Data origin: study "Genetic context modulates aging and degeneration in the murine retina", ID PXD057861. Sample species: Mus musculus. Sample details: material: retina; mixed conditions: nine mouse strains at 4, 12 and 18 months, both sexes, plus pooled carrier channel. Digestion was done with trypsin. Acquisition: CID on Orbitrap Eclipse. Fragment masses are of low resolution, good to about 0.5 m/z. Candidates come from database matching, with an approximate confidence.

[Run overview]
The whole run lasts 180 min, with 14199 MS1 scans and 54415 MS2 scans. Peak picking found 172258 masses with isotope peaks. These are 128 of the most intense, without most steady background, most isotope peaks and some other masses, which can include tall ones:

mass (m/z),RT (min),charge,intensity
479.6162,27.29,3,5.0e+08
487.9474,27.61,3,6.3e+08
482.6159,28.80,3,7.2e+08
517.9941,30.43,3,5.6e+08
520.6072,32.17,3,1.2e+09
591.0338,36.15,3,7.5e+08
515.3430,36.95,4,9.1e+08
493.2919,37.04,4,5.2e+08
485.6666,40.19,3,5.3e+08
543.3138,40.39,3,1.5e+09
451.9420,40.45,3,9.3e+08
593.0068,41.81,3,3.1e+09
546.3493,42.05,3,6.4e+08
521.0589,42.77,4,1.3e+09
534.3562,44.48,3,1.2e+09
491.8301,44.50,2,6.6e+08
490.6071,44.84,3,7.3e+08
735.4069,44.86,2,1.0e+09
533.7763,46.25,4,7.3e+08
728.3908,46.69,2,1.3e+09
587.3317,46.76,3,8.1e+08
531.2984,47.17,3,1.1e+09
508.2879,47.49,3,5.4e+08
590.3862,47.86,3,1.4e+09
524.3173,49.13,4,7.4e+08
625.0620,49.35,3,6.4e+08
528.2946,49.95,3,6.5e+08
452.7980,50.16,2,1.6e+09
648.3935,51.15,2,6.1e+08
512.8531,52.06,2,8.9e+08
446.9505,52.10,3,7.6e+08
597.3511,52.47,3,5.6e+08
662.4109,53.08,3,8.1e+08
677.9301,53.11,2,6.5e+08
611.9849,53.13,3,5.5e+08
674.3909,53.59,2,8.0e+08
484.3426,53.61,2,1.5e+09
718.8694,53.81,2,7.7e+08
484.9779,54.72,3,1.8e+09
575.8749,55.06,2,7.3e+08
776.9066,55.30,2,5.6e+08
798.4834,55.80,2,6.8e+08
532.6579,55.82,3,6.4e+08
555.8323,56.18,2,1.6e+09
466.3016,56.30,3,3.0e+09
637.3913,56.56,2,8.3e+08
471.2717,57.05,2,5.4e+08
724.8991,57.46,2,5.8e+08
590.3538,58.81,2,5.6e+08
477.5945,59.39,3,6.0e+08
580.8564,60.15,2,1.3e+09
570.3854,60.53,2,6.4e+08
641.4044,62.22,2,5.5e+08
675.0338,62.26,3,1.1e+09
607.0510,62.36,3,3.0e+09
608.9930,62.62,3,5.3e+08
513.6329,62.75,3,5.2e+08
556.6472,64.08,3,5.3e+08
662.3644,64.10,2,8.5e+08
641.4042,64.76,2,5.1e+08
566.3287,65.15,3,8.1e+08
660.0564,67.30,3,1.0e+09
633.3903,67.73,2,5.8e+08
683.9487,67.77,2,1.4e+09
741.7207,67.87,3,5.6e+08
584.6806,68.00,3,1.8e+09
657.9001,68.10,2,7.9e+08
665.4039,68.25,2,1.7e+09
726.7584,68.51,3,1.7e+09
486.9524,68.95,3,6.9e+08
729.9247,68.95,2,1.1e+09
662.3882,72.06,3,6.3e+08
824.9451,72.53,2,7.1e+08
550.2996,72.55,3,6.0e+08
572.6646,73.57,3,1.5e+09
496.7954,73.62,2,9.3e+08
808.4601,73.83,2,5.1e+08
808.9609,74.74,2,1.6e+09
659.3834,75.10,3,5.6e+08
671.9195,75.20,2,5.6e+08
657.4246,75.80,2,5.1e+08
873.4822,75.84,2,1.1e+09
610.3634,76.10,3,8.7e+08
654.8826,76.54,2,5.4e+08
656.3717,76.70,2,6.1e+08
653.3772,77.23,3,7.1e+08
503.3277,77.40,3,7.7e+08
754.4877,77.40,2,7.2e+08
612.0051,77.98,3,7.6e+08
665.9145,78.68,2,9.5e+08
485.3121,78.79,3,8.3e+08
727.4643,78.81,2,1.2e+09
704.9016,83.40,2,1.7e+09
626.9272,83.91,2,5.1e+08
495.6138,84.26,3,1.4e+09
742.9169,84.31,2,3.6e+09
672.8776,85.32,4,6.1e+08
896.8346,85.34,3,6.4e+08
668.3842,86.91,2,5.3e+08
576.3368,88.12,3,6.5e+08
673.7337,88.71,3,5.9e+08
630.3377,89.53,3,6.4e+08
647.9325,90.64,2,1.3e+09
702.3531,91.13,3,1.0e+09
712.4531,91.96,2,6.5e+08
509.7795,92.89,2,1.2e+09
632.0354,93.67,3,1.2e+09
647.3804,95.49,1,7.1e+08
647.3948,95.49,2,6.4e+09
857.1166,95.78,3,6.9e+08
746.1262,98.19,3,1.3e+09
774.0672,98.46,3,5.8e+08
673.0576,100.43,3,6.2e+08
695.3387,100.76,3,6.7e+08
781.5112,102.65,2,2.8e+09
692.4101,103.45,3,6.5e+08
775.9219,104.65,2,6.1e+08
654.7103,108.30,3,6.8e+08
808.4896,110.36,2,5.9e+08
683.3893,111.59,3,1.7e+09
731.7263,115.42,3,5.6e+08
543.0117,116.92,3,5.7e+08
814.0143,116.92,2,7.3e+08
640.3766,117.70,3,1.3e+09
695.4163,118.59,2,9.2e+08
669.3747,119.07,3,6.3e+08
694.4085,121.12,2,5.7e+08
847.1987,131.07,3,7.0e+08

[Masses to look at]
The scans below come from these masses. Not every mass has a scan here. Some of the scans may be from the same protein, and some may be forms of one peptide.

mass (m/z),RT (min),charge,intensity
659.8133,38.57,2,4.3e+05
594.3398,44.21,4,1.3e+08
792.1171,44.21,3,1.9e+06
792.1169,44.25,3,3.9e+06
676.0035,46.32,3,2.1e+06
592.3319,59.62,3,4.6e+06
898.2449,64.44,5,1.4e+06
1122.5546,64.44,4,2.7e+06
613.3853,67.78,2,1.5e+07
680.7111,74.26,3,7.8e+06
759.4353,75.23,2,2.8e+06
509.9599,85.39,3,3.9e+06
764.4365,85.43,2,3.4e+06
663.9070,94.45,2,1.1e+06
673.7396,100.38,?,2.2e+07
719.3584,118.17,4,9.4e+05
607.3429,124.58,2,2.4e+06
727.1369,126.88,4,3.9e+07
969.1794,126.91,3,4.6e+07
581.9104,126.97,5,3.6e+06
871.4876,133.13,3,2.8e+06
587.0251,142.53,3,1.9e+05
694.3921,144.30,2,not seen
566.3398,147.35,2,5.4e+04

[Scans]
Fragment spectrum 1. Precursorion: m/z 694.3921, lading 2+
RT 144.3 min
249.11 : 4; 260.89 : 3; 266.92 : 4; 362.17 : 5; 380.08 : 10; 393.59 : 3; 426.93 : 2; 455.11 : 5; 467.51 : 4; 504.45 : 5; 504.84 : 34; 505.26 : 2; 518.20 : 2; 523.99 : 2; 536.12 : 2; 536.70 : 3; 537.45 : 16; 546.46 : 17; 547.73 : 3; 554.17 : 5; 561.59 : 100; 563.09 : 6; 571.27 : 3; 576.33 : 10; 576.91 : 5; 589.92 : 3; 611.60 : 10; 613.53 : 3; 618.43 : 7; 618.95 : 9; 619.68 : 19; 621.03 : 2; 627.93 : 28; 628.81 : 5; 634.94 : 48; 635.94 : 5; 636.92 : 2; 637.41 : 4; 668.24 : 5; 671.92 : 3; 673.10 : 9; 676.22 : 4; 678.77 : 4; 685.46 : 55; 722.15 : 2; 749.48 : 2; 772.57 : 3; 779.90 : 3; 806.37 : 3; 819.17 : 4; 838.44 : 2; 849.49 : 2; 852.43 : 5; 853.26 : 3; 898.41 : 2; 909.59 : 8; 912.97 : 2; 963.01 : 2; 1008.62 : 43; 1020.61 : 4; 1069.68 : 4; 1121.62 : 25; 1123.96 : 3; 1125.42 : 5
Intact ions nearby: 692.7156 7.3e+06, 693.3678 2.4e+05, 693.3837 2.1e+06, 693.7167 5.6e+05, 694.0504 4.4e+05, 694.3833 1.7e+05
Peak labels:
ion	m/z
y3+ +IFT	380.08
y5+ +GV	536.12
y6+ +V	634.94
y8+ +DV	849.49
b5+	852.43
b6+ +G	909.59
b7+ +V	1008.62
b8+ +I	1121.62
y2-H2O+	249.11
y3-H2O+	362.17
y5-H2O+	518.20
parent-H2O++	685.46
y6+ iso1	635.94
b5+ iso1	853.26
Suggested sequence: (tmtpro)-FSDVVGVIFT
ID confidence: 0.99
Alternative assignments: none found
Protein: ABC-type organic anion transporter ABCA8A (Abca8a, Q8K442)

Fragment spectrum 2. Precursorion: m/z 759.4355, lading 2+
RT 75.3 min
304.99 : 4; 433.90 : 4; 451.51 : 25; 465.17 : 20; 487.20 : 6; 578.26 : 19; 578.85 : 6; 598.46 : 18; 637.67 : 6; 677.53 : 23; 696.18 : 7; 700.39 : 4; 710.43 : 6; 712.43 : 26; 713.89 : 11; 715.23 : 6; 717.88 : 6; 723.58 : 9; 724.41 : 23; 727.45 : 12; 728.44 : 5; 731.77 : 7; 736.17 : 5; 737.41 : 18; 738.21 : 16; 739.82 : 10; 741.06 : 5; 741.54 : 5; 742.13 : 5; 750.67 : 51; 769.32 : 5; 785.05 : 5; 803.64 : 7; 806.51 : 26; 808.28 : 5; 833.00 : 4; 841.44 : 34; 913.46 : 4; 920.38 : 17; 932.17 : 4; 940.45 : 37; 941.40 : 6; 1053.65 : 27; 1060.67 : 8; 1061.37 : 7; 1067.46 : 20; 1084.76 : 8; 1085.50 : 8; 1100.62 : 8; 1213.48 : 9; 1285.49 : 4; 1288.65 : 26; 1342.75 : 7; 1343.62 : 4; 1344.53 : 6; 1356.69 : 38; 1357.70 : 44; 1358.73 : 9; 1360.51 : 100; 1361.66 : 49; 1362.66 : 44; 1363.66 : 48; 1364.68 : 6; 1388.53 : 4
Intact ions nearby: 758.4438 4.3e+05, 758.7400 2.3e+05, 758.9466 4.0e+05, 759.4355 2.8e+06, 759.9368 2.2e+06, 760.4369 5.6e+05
Peak labels:
ion	m/z
y1+ +K(tmtpro)	451.51
y2+ +F	598.46
y3+ +N	712.43
y4+ +E	841.44
y5+ +V	940.45
y6+ +I	1053.65
b1+ +(tmtpro)-C(cam)	465.17
b2+ +I	578.26
b3+ +V	677.53
b4+ +E	806.51
b5+ +N	920.38
b6+ +F	1067.46
parent-H2O++	750.67
y5+ iso1	941.40
Suggested sequence: (tmtpro)-C(cam)IVENFK(tmtpro)
ID confidence: 0.99
Alternative assignments: none found
Protein: Retinaldehyde-binding protein 1 (Rlbp1, Q9Z275)

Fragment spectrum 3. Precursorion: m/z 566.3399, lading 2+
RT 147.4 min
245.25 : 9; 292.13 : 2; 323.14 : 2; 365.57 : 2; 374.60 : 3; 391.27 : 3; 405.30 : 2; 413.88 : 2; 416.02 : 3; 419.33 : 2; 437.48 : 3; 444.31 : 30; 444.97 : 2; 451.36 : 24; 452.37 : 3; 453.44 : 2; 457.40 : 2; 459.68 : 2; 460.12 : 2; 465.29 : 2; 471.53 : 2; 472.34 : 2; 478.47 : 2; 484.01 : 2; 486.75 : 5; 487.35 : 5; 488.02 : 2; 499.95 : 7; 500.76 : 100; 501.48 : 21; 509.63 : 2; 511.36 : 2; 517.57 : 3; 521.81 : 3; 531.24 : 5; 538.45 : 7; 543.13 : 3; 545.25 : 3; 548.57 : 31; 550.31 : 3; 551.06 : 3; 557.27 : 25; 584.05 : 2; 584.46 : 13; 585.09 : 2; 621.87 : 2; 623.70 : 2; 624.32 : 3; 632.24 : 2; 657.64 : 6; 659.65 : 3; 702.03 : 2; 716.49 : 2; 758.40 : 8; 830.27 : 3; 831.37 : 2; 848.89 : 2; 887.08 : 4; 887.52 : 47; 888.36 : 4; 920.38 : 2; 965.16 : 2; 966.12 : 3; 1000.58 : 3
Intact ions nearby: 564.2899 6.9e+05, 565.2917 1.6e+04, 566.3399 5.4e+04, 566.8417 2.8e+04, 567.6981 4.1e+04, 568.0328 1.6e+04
Peak labels:
ion	m/z
y2+ +LL	245.25
y4+ +LE	487.35
y5+ +P	584.46
b4+	758.40
b5+ +E	887.52
b6+ +L	1000.58
parent-H2O++	557.27
b5+ iso1	888.36
Suggested sequence: (tmtpro)-GWPLELL
ID confidence: 0.90
Alternative assignments: (tmtpro)-GWPLELI, 0.05
Mass alone cannot separate the I and L versions.
Protein: Interleukin enhancer-binding factor 3 (Ilf3, Q9Z1X4) (or a close relative)

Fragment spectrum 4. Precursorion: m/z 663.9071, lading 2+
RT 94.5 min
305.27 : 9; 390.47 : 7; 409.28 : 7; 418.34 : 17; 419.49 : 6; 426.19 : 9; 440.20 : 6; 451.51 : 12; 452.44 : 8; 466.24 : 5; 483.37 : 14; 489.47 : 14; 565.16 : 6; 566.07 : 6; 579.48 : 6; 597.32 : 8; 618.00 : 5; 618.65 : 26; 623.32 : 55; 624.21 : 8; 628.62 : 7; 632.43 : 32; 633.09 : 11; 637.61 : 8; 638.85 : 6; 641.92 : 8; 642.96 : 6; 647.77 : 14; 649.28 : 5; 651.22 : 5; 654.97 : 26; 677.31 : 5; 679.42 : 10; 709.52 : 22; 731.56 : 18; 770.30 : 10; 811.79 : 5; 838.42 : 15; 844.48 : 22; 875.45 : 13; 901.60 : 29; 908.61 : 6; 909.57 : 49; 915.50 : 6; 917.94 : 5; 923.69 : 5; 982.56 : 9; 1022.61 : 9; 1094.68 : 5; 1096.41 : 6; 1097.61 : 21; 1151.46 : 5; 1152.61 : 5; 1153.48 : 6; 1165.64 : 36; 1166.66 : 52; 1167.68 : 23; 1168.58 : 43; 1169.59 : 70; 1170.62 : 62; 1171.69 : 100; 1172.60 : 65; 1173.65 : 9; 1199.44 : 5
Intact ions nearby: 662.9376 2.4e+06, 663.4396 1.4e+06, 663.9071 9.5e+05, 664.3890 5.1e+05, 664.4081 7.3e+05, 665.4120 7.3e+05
Peak labels:
ion	m/z
y4+	426.19
y5+ +G	483.37
y7+ +LL	709.52
y8+ +E	838.42
y9+ +A	909.57
b1+ +(tmtpro)-L	418.34
b2+ +A	489.47
b4+ +EL	731.56
b5+ +L	844.48
b6+ +G	901.60
b9+ +PPG	1152.61
y4-NH3+	409.28
y5-NH3+	466.24
y6-NH3+	579.48
a1+	390.47
parent-H2O++	654.97
b1+ iso1	419.49
Suggested sequence: (tmtpro)-LAELLGPPGR
ID confidence: 0.99
Alternative assignments: none found
Protein: UMP-CMP kinase 2, mitochondrial (Cmpk2, Q3U5Q7)

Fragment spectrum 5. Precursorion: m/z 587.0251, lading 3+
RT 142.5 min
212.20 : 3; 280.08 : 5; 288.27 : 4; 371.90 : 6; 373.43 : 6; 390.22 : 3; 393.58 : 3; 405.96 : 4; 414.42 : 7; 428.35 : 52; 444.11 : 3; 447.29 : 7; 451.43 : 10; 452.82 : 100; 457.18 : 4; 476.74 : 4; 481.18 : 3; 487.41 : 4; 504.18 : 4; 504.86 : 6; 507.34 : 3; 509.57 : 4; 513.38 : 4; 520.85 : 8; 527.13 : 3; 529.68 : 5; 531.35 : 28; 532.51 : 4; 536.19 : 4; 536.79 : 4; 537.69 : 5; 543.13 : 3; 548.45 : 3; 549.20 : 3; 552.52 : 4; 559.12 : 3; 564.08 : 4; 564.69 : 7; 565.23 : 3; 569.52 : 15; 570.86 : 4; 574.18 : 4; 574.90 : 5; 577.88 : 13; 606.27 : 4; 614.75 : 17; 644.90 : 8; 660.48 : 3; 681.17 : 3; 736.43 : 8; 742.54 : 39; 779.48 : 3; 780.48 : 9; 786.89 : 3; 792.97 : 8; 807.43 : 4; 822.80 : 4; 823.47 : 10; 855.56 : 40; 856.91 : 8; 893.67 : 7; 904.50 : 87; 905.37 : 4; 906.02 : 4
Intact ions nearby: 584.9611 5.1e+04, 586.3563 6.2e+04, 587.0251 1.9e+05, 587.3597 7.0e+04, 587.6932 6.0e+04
Peak labels:
ion	m/z
y2+ +LR	288.27
y5+ +QML	660.48
y6+ +F	807.43
y7+ +P	904.50
y7++	452.82
b2+ +(tmtpro)-LI	531.35
b4+ +PN	742.54
b5+ +I	855.56
b5++	428.35
y10++ or b8++	614.75
y7+ iso1	905.37
Suggested sequence: (tmtpro)-LIPNIPFQMLLR
ID confidence: 0.99
Alternative assignments: none found
Protein: Pyruvate carboxylase, mitochondrial (Pc, Q05920)

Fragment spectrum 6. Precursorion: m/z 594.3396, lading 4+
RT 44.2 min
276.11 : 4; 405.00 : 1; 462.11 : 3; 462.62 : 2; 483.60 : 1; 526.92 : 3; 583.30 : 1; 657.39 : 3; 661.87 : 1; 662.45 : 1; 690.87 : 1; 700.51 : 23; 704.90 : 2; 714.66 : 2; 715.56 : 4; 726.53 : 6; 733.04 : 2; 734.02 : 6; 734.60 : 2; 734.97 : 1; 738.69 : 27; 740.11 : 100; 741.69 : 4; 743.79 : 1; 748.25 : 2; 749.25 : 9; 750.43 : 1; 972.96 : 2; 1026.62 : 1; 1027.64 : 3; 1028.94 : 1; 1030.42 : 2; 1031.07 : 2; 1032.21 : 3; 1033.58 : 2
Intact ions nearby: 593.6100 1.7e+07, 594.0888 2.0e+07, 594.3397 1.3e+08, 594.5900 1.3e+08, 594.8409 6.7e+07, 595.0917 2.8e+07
Peak labels:
ion	m/z
y2+ +TR	276.11
y9++	726.53
b3++ +(tmtpro)-AK(tmtpro)D	462.62
b4++ +E	526.92
b7++ +LNE	704.90
b10+++ +K(tmtpro)EE	700.51
Suggested sequence: (tmtpro)-AK(tmtpro)DELNEK(tmtpro)EETR
ID confidence: 0.99
Alternative assignments: none found
Protein: Retinaldehyde-binding protein 1 (Rlbp1, Q9Z275)

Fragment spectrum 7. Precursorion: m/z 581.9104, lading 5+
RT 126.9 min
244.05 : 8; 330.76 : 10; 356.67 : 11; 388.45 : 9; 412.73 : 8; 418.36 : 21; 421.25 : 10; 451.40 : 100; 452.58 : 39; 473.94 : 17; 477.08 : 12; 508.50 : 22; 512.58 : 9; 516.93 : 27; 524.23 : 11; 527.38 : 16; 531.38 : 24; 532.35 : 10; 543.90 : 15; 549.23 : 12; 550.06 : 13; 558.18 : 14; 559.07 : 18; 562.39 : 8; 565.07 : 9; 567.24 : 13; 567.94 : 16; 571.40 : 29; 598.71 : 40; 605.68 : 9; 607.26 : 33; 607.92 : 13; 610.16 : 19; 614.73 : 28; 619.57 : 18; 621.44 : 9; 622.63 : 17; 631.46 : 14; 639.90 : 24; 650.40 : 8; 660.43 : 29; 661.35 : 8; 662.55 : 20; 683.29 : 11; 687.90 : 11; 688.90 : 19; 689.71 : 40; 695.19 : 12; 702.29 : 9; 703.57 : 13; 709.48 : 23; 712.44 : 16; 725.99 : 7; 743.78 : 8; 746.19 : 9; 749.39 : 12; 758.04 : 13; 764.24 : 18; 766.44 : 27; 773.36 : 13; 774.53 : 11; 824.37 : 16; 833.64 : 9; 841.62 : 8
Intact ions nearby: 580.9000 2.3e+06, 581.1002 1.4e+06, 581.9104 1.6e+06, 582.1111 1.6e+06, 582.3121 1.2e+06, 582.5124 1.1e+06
Compared with scan 2, the neutral mass is about 1387.66 Da heavier. Shared peaks include that scan's y1+, y3+ and y4+.
Peak labels:
ion	m/z
y1+ +K(tmtpro)	451.40
y3+ +NF	712.44
y4+ +E	841.62
y7++ +C(cam)IV	607.26
y9++ +GF	709.48
y10++ +N	766.44
b1+ +(tmtpro)-L	418.36
b2+ +L	531.38
b3+ +E	660.43
b9++	687.90
y1+ iso1	452.58
b2+ iso1	532.35
b3+ iso1	661.35
Suggested sequence: (tmtpro)-LLENEETQINGFC(cam)IVENFK(tmtpro)
ID confidence: 0.99
Alternative assignments: none found
Protein: Retinaldehyde-binding protein 1 (Rlbp1, Q9Z275)

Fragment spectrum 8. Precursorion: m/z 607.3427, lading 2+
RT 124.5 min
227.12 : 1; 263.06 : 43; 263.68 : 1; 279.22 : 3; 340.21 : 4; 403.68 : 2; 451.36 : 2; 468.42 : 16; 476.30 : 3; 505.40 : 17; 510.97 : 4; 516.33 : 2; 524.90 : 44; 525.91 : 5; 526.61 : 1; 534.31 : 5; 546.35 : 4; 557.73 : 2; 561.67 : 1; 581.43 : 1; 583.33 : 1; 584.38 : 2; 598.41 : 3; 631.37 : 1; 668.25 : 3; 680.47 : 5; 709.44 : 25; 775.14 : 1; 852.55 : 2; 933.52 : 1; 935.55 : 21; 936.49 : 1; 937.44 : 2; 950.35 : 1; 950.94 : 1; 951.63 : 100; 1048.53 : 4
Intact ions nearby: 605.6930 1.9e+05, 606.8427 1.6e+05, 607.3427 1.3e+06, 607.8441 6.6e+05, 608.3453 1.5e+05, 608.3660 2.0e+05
Peak labels:
ion	m/z
y2+ +LF	279.22
y4+ +PE	505.40
y5+ +Y	668.25
b2+ +(tmtpro)-LQ	546.35
b3+ +Y	709.44
b5+ +PE	935.55
b6+ +L	1048.53
parent-H2O++	598.41
b5+ iso1	936.49
Suggested sequence: (tmtpro)-LQYPELF
ID confidence: 0.95
Alternative assignments: none found
Protein: Retinaldehyde-binding protein 1 (Rlbp1, Q9Z275)

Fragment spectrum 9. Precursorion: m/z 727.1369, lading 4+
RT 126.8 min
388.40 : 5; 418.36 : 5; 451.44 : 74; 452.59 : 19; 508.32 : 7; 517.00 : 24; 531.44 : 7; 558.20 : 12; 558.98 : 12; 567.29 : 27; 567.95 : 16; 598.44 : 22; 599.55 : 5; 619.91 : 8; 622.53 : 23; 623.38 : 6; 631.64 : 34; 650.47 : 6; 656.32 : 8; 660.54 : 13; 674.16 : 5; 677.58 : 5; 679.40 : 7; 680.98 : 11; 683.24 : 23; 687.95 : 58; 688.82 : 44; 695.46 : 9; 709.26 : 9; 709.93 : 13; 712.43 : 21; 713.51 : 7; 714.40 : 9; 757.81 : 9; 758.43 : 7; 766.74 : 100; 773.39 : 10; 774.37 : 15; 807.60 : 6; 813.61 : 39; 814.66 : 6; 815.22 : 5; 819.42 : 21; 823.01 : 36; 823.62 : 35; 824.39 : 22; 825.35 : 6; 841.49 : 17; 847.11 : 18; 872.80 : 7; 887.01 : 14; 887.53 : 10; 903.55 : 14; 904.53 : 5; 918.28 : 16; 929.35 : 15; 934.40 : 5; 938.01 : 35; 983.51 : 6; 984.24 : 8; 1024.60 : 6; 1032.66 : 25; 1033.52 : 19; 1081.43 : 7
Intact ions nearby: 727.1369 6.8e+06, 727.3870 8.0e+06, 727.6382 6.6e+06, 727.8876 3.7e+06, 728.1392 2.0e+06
Same neutral mass as scan 7, in a different charge state and at about the same time. Recurring here: that scan's b1+, b2+, b3+, b9++, y1+, y3+, y4+ and y10++.
Peak labels:
ion	m/z
y1+ +K(tmtpro)	451.44
y2+ +F	598.44
y3+ +N	712.43
y4+ +E	841.49
y8++	680.98
y10++ +NG	766.74
y11++ +I	823.01
y12++ +Q	887.01
b1+ +(tmtpro)-L	418.36
b2+ +L	531.44
b3+ +E	660.54
b4+ +N	774.37
b5+ +E	903.55
b6+ +E	1032.66
b9++ +TQI	687.95
b11++ +NG	773.39
b12++ +F	847.11
b14++ +C(cam)I	983.51
y3-NH3+	695.46
y1+ iso1	452.59
y2+ iso1	599.55
y3+ iso1	713.51
b5+ iso1	904.53
b6+ iso1	1033.52
Suggested sequence: (tmtpro)-LLENEETQINGFC(cam)IVENFK(tmtpro)
ID confidence: 0.99
Alternative assignments: none found
Protein: Retinaldehyde-binding protein 1 (Rlbp1, Q9Z275)

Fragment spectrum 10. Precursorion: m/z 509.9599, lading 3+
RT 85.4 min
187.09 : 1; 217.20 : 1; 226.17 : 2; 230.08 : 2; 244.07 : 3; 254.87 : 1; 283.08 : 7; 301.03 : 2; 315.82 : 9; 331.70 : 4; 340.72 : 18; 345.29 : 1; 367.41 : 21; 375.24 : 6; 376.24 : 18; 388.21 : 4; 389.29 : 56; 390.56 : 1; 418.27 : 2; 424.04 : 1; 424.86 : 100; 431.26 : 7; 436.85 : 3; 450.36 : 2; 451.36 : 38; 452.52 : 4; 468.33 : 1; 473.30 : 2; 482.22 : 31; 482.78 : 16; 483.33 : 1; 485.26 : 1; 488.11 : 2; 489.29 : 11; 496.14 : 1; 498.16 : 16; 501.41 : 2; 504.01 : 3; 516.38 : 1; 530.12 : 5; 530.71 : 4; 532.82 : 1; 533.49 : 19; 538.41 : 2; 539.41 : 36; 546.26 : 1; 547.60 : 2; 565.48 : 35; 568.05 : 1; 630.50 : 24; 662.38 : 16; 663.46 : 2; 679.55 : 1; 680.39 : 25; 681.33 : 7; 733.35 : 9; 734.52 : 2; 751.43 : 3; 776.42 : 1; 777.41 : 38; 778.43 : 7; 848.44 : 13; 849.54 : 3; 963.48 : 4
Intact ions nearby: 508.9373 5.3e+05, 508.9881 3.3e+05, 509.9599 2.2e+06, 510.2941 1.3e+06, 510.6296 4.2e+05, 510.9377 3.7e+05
Peak labels:
ion	m/z
y1+ +K(tmtpro)	451.36
y3+ +GG	565.48
y4+ +D	680.39
y4++	340.72
y5+ +A	751.43
y5++	376.24
y7++ +PF	498.16
b1+ +(tmtpro)-L	418.27
b2+ +D	533.49
b3+ +P	630.50
b3++	315.82
b4+ +F	777.41
b4++	389.29
b5+ +A	848.44
b5++	424.86
b6+ +D	963.48
b6++	482.22
b8++ +GG	539.41
y4-H2O+	662.38
y4-H2O++	331.70
y5-H2O++	367.41
y7-H2O++	489.29
b6-H2O++	473.30
y1+ iso1	452.52
y4-H2O+ iso1	663.46
y4+ iso1	681.33
b4+ iso1	778.43
b5+ iso1	849.54
Suggested sequence: (tmtpro)-LDPFADGGK(tmtpro)
ID confidence: 0.99
Alternative assignments: none found
Protein: Splicing factor 3B subunit 1 (Sf3b1, Q99NB9)

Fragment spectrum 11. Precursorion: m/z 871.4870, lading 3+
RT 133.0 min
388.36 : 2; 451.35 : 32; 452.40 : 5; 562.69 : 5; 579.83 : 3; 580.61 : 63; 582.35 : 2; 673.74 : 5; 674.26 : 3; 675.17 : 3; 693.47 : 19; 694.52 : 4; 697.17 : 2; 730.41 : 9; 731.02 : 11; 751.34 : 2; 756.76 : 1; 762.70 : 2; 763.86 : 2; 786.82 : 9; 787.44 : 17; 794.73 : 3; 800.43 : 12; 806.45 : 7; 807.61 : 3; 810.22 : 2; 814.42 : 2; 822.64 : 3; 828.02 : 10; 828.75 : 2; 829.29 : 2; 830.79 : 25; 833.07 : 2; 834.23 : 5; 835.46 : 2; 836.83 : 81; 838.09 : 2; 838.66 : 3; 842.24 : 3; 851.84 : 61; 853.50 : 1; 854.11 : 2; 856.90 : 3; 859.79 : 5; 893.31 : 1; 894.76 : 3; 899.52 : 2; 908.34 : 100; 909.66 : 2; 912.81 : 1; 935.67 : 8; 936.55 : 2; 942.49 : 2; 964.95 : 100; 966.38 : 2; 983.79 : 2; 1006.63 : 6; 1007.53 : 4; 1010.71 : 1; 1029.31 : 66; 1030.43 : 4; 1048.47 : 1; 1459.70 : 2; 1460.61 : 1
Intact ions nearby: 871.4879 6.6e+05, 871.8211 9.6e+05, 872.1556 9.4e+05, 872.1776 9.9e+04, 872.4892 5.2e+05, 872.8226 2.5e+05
Peak labels:
ion	m/z
y1+ +K(tmtpro)	451.35
b3+ +(tmtpro)-RTM	693.47
b4+ +I	806.45
b6+ +IS	1006.63
b11-NH3++ or b11-H2O++	800.43
y1+ iso1	452.40
b3+ iso1	694.52
b4+ iso1	807.61
b6+ iso1	1007.53
Suggested sequence: (tmtpro)-RTMIISPERLDPFADGGK(tmtpro) as its M+1 isotope
ID confidence: 0.30
Alternative assignments: (tmtpro)-TQQGSSHRNSLC(cam)VRFVK(tmtpro), 0.20; anything else, 0.50
Different peptides fit this precursor.
Protein: Splicing factor 3B subunit 1 (Sf3b1, Q99NB9), if the peptide is right

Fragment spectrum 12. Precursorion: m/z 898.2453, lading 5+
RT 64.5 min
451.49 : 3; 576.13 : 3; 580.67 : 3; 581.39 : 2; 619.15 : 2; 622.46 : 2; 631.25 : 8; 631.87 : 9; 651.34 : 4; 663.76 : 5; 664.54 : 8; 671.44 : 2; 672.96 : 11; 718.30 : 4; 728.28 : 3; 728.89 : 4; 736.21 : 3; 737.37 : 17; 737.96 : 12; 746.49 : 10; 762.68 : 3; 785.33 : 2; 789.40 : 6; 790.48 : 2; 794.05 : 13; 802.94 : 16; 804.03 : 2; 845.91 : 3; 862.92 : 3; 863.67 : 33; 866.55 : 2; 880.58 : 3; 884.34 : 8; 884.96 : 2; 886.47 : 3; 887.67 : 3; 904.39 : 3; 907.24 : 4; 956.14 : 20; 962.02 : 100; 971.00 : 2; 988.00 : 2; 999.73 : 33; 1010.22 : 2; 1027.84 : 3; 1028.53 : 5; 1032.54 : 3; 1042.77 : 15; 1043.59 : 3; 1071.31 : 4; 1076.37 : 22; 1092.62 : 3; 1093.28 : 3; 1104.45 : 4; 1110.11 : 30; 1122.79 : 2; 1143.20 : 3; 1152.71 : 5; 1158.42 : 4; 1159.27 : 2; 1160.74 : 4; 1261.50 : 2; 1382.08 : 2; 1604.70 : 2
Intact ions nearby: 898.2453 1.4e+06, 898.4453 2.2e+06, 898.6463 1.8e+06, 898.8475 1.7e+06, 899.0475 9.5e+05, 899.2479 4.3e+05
Peak labels:
ion	m/z
y1+ +K(tmtpro)	451.49
y3+ +EA	651.34
y10++	863.67
y11++ +S	907.24
y14++ +ENQ	1092.62
y15++ +T	1143.20
y21+++	962.02
y22+++ +L	999.73
y23+++ +E	1042.77
y24+++ +T	1076.37
y25+++ +T	1110.11
b3+ +(tmtpro)-QAD	619.15
b4+ +V	718.30
b5+ +A	789.40
b6+ +D	904.39
b7+ +Q	1032.54
b8+ +Q	1160.74
b9+ +T	1261.50
b9++	631.25
b11++ +TE	746.49
b12++ +L	802.94
b6-H2O+	886.47
y21-H2O+++ or y21-NH3+++	956.14
b5+ iso1	790.48
Suggested sequence: (tmtpro)-QADVADQQTTELPAEN(deam)GETENQSPASEEEK(tmtpro)EAK(tmtpro)
ID confidence: 0.90
Alternative assignments: (tmtpro)-QADVADQQTTELPAENGETEN(deam)QSPASEEEK(tmtpro)EAK(tmtpro), 0.10
Same sequence; the site is what is uncertain.
Protein: Non-histone chromosomal protein HMG-14 (Hmgn1, P18608)

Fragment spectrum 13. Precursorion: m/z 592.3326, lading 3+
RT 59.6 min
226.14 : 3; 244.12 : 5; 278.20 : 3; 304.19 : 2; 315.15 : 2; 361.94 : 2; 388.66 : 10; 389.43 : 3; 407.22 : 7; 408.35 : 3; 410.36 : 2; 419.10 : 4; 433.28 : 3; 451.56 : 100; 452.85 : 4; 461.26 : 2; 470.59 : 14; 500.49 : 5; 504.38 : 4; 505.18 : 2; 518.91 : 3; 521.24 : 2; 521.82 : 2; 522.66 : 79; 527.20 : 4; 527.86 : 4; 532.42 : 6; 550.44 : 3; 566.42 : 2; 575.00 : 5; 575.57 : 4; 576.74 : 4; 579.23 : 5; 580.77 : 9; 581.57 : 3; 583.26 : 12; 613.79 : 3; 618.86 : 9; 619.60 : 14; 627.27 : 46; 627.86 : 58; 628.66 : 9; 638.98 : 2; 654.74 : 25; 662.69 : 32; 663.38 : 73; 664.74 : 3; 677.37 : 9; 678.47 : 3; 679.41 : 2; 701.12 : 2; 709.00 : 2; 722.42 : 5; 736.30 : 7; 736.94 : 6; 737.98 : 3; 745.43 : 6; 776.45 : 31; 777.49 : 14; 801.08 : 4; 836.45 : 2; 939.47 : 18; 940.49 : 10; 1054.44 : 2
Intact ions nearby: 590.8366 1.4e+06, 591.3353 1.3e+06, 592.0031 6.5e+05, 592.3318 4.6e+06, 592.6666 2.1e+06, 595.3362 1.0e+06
Peak labels:
ion	m/z
y1++ +K(tmtpro)	226.14
y4+ +EAA	722.42
y5+ +N	836.45
y6++ +Y	500.49
b4+	677.37
b5+ +V	776.45
b5++	388.66
b6+ +Y	939.47
b6++	470.59
b9++ +NEA	627.27
b10++ +A	662.69
y1-H2O+	433.28
y2-H2O+	504.38
b6-H2O++	461.26
b8-H2O++ or b8-NH3++	583.26
b4+ iso1	678.47
b5+ iso1	777.49
b6+ iso1	940.49
Suggested sequence: (tmtpro)-AATEVYNEAAK(tmtpro)
ID confidence: 0.99
Alternative assignments: none found
Protein: BBSome complex member BBS4 (Bbs4, Q8C1Z7)

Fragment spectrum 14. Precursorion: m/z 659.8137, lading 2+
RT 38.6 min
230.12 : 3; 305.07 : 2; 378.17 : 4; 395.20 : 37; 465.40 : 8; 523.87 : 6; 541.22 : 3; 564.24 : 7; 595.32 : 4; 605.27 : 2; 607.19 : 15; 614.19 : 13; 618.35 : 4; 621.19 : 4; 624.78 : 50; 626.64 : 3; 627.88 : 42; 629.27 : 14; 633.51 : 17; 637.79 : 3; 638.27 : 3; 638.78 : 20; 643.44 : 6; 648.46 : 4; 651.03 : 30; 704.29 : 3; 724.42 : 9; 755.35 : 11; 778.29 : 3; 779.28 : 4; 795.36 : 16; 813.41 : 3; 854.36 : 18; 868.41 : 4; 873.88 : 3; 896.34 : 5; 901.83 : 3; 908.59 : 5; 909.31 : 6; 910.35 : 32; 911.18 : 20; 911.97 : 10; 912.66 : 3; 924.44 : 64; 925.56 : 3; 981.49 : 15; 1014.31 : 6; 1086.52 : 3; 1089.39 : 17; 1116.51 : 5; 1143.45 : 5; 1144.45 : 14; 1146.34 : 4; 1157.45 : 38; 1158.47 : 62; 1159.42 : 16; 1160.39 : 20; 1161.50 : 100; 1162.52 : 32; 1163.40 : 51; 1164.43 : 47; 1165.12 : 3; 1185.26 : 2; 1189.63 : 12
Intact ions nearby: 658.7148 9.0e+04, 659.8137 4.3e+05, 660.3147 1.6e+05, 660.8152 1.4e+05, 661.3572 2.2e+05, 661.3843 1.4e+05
Peak labels:
ion	m/z
y3+ +GYR	395.20
y5+ +AE	595.32
y6+ +C(cam)	755.35
y7+ +V	854.36
b2+ +(tmtpro)-C(cam)V	564.24
b3+ +C(cam)	724.42
b4+ +A	795.36
b5+ +E	924.44
b6+ +G	981.49
b7+ +Y	1144.45
a7+	1116.51
parent-H2O++	651.03
b5+ iso1	925.56
Suggested sequence: (tmtpro)-C(cam)VC(cam)AEGYR
ID confidence: 0.99
Alternative assignments: none found
Protein: Protein disulfide isomerase Creld1 (Creld1, Q91XD7)

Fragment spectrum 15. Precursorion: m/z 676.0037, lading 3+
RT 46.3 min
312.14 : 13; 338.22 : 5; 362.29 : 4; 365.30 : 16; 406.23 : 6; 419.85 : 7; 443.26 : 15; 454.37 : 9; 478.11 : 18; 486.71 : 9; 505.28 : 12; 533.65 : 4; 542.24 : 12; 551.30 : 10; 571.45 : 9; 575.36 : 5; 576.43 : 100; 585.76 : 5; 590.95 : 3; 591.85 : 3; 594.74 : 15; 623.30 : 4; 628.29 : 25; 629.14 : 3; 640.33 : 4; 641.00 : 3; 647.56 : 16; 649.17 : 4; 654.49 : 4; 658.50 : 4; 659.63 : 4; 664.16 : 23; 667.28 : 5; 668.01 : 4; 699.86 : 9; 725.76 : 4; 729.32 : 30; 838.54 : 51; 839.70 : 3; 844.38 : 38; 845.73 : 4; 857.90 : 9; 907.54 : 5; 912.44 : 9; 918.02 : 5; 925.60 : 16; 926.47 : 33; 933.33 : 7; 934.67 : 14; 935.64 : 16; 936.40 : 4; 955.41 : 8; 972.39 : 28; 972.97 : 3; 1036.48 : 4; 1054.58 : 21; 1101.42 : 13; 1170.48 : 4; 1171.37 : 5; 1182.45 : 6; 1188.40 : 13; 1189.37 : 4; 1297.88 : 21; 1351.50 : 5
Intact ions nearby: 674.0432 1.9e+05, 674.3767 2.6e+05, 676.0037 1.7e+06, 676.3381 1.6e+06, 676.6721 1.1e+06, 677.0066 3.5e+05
Peak labels:
ion	m/z
y2+ +HR	312.14
y3+ +M	443.26
y4+ +Q	571.45
y5+ +G	628.29
y6+ +T	729.32
y6++	365.30
y7+ +D	844.38
y8+ +Q	972.39
y8++	486.71
y9+ +E	1101.42
y9++	551.30
y10+ +S	1188.40
y10++	594.74
y11+ +Y	1351.50
y12++ +V	725.76
b1+ +(tmtpro)-T	406.23
b2+ +V	505.28
b3+ +A	576.43
b5+ +VY	838.54
b6+ +S	925.60
b7+ +E	1054.58
b8+ +Q	1182.45
b8++	591.85
b9+ +D	1297.88
b10++ +T	699.86
b13++ +GQM	857.90
b14++ +H	926.47
y8-NH3+	955.41
y9-H2O++	542.24
y10-H2O+	1170.48
b6-H2O+	907.54
b7-H2O+	1036.48
b9-H2O++	640.33
y5+ iso1	629.14
b5+ iso1	839.70
y10+ iso1	1189.37
Suggested sequence: (tmtpro)-TVAVYSEQDTGQMHR
ID confidence: 0.99
Alternative assignments: none found
Protein: Pyruvate carboxylase, mitochondrial (Pc, Q05920)

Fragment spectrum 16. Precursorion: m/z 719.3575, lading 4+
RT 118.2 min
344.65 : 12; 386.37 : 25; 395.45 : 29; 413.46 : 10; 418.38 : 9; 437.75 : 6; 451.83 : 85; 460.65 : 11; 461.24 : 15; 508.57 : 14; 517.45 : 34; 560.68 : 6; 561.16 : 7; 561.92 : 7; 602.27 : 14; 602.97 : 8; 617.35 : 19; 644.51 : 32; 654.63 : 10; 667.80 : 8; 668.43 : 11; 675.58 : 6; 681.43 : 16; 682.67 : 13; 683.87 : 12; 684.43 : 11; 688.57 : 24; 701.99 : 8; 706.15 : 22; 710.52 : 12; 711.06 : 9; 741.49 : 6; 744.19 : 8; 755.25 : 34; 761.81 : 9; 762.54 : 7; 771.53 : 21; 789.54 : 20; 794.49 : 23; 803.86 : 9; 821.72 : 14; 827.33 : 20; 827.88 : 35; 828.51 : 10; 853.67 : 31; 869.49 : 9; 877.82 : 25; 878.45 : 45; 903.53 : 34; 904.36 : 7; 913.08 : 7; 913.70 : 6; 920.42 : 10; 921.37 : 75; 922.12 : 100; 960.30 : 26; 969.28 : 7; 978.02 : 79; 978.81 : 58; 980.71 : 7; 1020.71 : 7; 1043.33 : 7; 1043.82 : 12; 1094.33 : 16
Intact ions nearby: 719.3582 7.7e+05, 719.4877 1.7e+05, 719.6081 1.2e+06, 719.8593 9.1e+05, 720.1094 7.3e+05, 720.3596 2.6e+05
Peak labels:
ion	m/z
y5+	681.43
y12++	761.81
y13++ +M	827.33
y14++ +T	877.82
y15++ +S	921.37
y16++ +I	978.02
y17++ +M	1043.82
y18++ +T	1094.33
b4+	617.35
b5+ +A	688.57
b6+ +T	789.54
b7+ +M	920.42
b12++	755.25
b13++ +P	803.86
b6-H2O+	771.53
y6-H2O+ or b13-H2O++	794.49
Suggested sequence: (tmtpro)-AAGLATMISTMRPDIDNMDEYVR
ID confidence: 0.99
Alternative assignments: none found
Protein: Splicing factor 3B subunit 1 (Sf3b1, Q99NB9)

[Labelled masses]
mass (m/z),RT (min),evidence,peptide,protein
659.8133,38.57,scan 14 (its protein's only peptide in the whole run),(tmtpro)-C(cam)VC(cam)AEGYR,Creld1 (rests on one peptide)
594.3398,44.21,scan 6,(tmtpro)-AK(tmtpro)DELNEK(tmtpro)EETR,Rlbp1
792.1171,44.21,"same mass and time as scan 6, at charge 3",(tmtpro)-AK(tmtpro)DELNEK(tmtpro)EETR,Rlbp1
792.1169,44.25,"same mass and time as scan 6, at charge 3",(tmtpro)-AK(tmtpro)DELNEK(tmtpro)EETR,Rlbp1
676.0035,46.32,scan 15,(tmtpro)-TVAVYSEQDTGQMHR,Pc
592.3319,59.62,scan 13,(tmtpro)-AATEVYNEAAK(tmtpro),Bbs4
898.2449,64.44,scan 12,(tmtpro)-QADVADQQTTELPAEN(deam)GETENQSPASEEEK(tmtpro)EAK(tmtpro) (site uncertain),Hmgn1
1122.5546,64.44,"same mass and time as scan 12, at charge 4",(tmtpro)-QADVADQQTTELPAEN(deam)GETENQSPASEEEK(tmtpro)EAK(tmtpro) (site uncertain),Hmgn1
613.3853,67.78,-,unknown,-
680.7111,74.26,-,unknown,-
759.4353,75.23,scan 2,(tmtpro)-C(cam)IVENFK(tmtpro),Rlbp1
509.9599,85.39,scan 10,(tmtpro)-LDPFADGGK(tmtpro),Sf3b1
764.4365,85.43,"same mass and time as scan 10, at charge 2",(tmtpro)-LDPFADGGK(tmtpro),Sf3b1
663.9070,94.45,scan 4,(tmtpro)-LAELLGPPGR,Cmpk2
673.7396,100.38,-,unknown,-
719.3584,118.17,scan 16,(tmtpro)-AAGLATMISTMRPDIDNMDEYVR,Sf3b1
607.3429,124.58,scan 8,(tmtpro)-LQYPELF,Rlbp1
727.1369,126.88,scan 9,(tmtpro)-LLENEETQINGFC(cam)IVENFK(tmtpro),Rlbp1
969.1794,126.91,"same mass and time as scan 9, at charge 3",(tmtpro)-LLENEETQINGFC(cam)IVENFK(tmtpro),Rlbp1
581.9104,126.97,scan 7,(tmtpro)-LLENEETQINGFC(cam)IVENFK(tmtpro),Rlbp1
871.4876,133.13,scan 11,(tmtpro)-RTMIISPERLDPFADGGK(tmtpro) as its M+1 isotope (only a guess),"Sf3b1, if the peptide is right"
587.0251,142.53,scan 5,(tmtpro)-LIPNIPFQMLLR,Pc
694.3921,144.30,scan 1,(tmtpro)-FSDVVGVIFT,Abca8a
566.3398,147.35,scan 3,(tmtpro)-GWPLELL,Ilf3 (or a close relative)

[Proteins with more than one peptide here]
- Scans 2, 6, 7, 8 and 9: 4 peptides of Retinaldehyde-binding protein 1 (Rlbp1, Q9Z275). These scans cover residues 48-59, 122-128 and 187-205 of its 317 residues.
- Scans 5 and 15: 2 peptides of Pyruvate carboxylase, mitochondrial (Pc, Q05920). These scans cover residues 63-77 and 633-644 of its 1178 residues.
- Scans 10 and 16: 2 peptides of Splicing factor 3B subunit 1 (Sf3b1, Q99NB9). These scans cover residues 133-141 and 603-625 of its 1304 residues. Scan 11 may belong here too.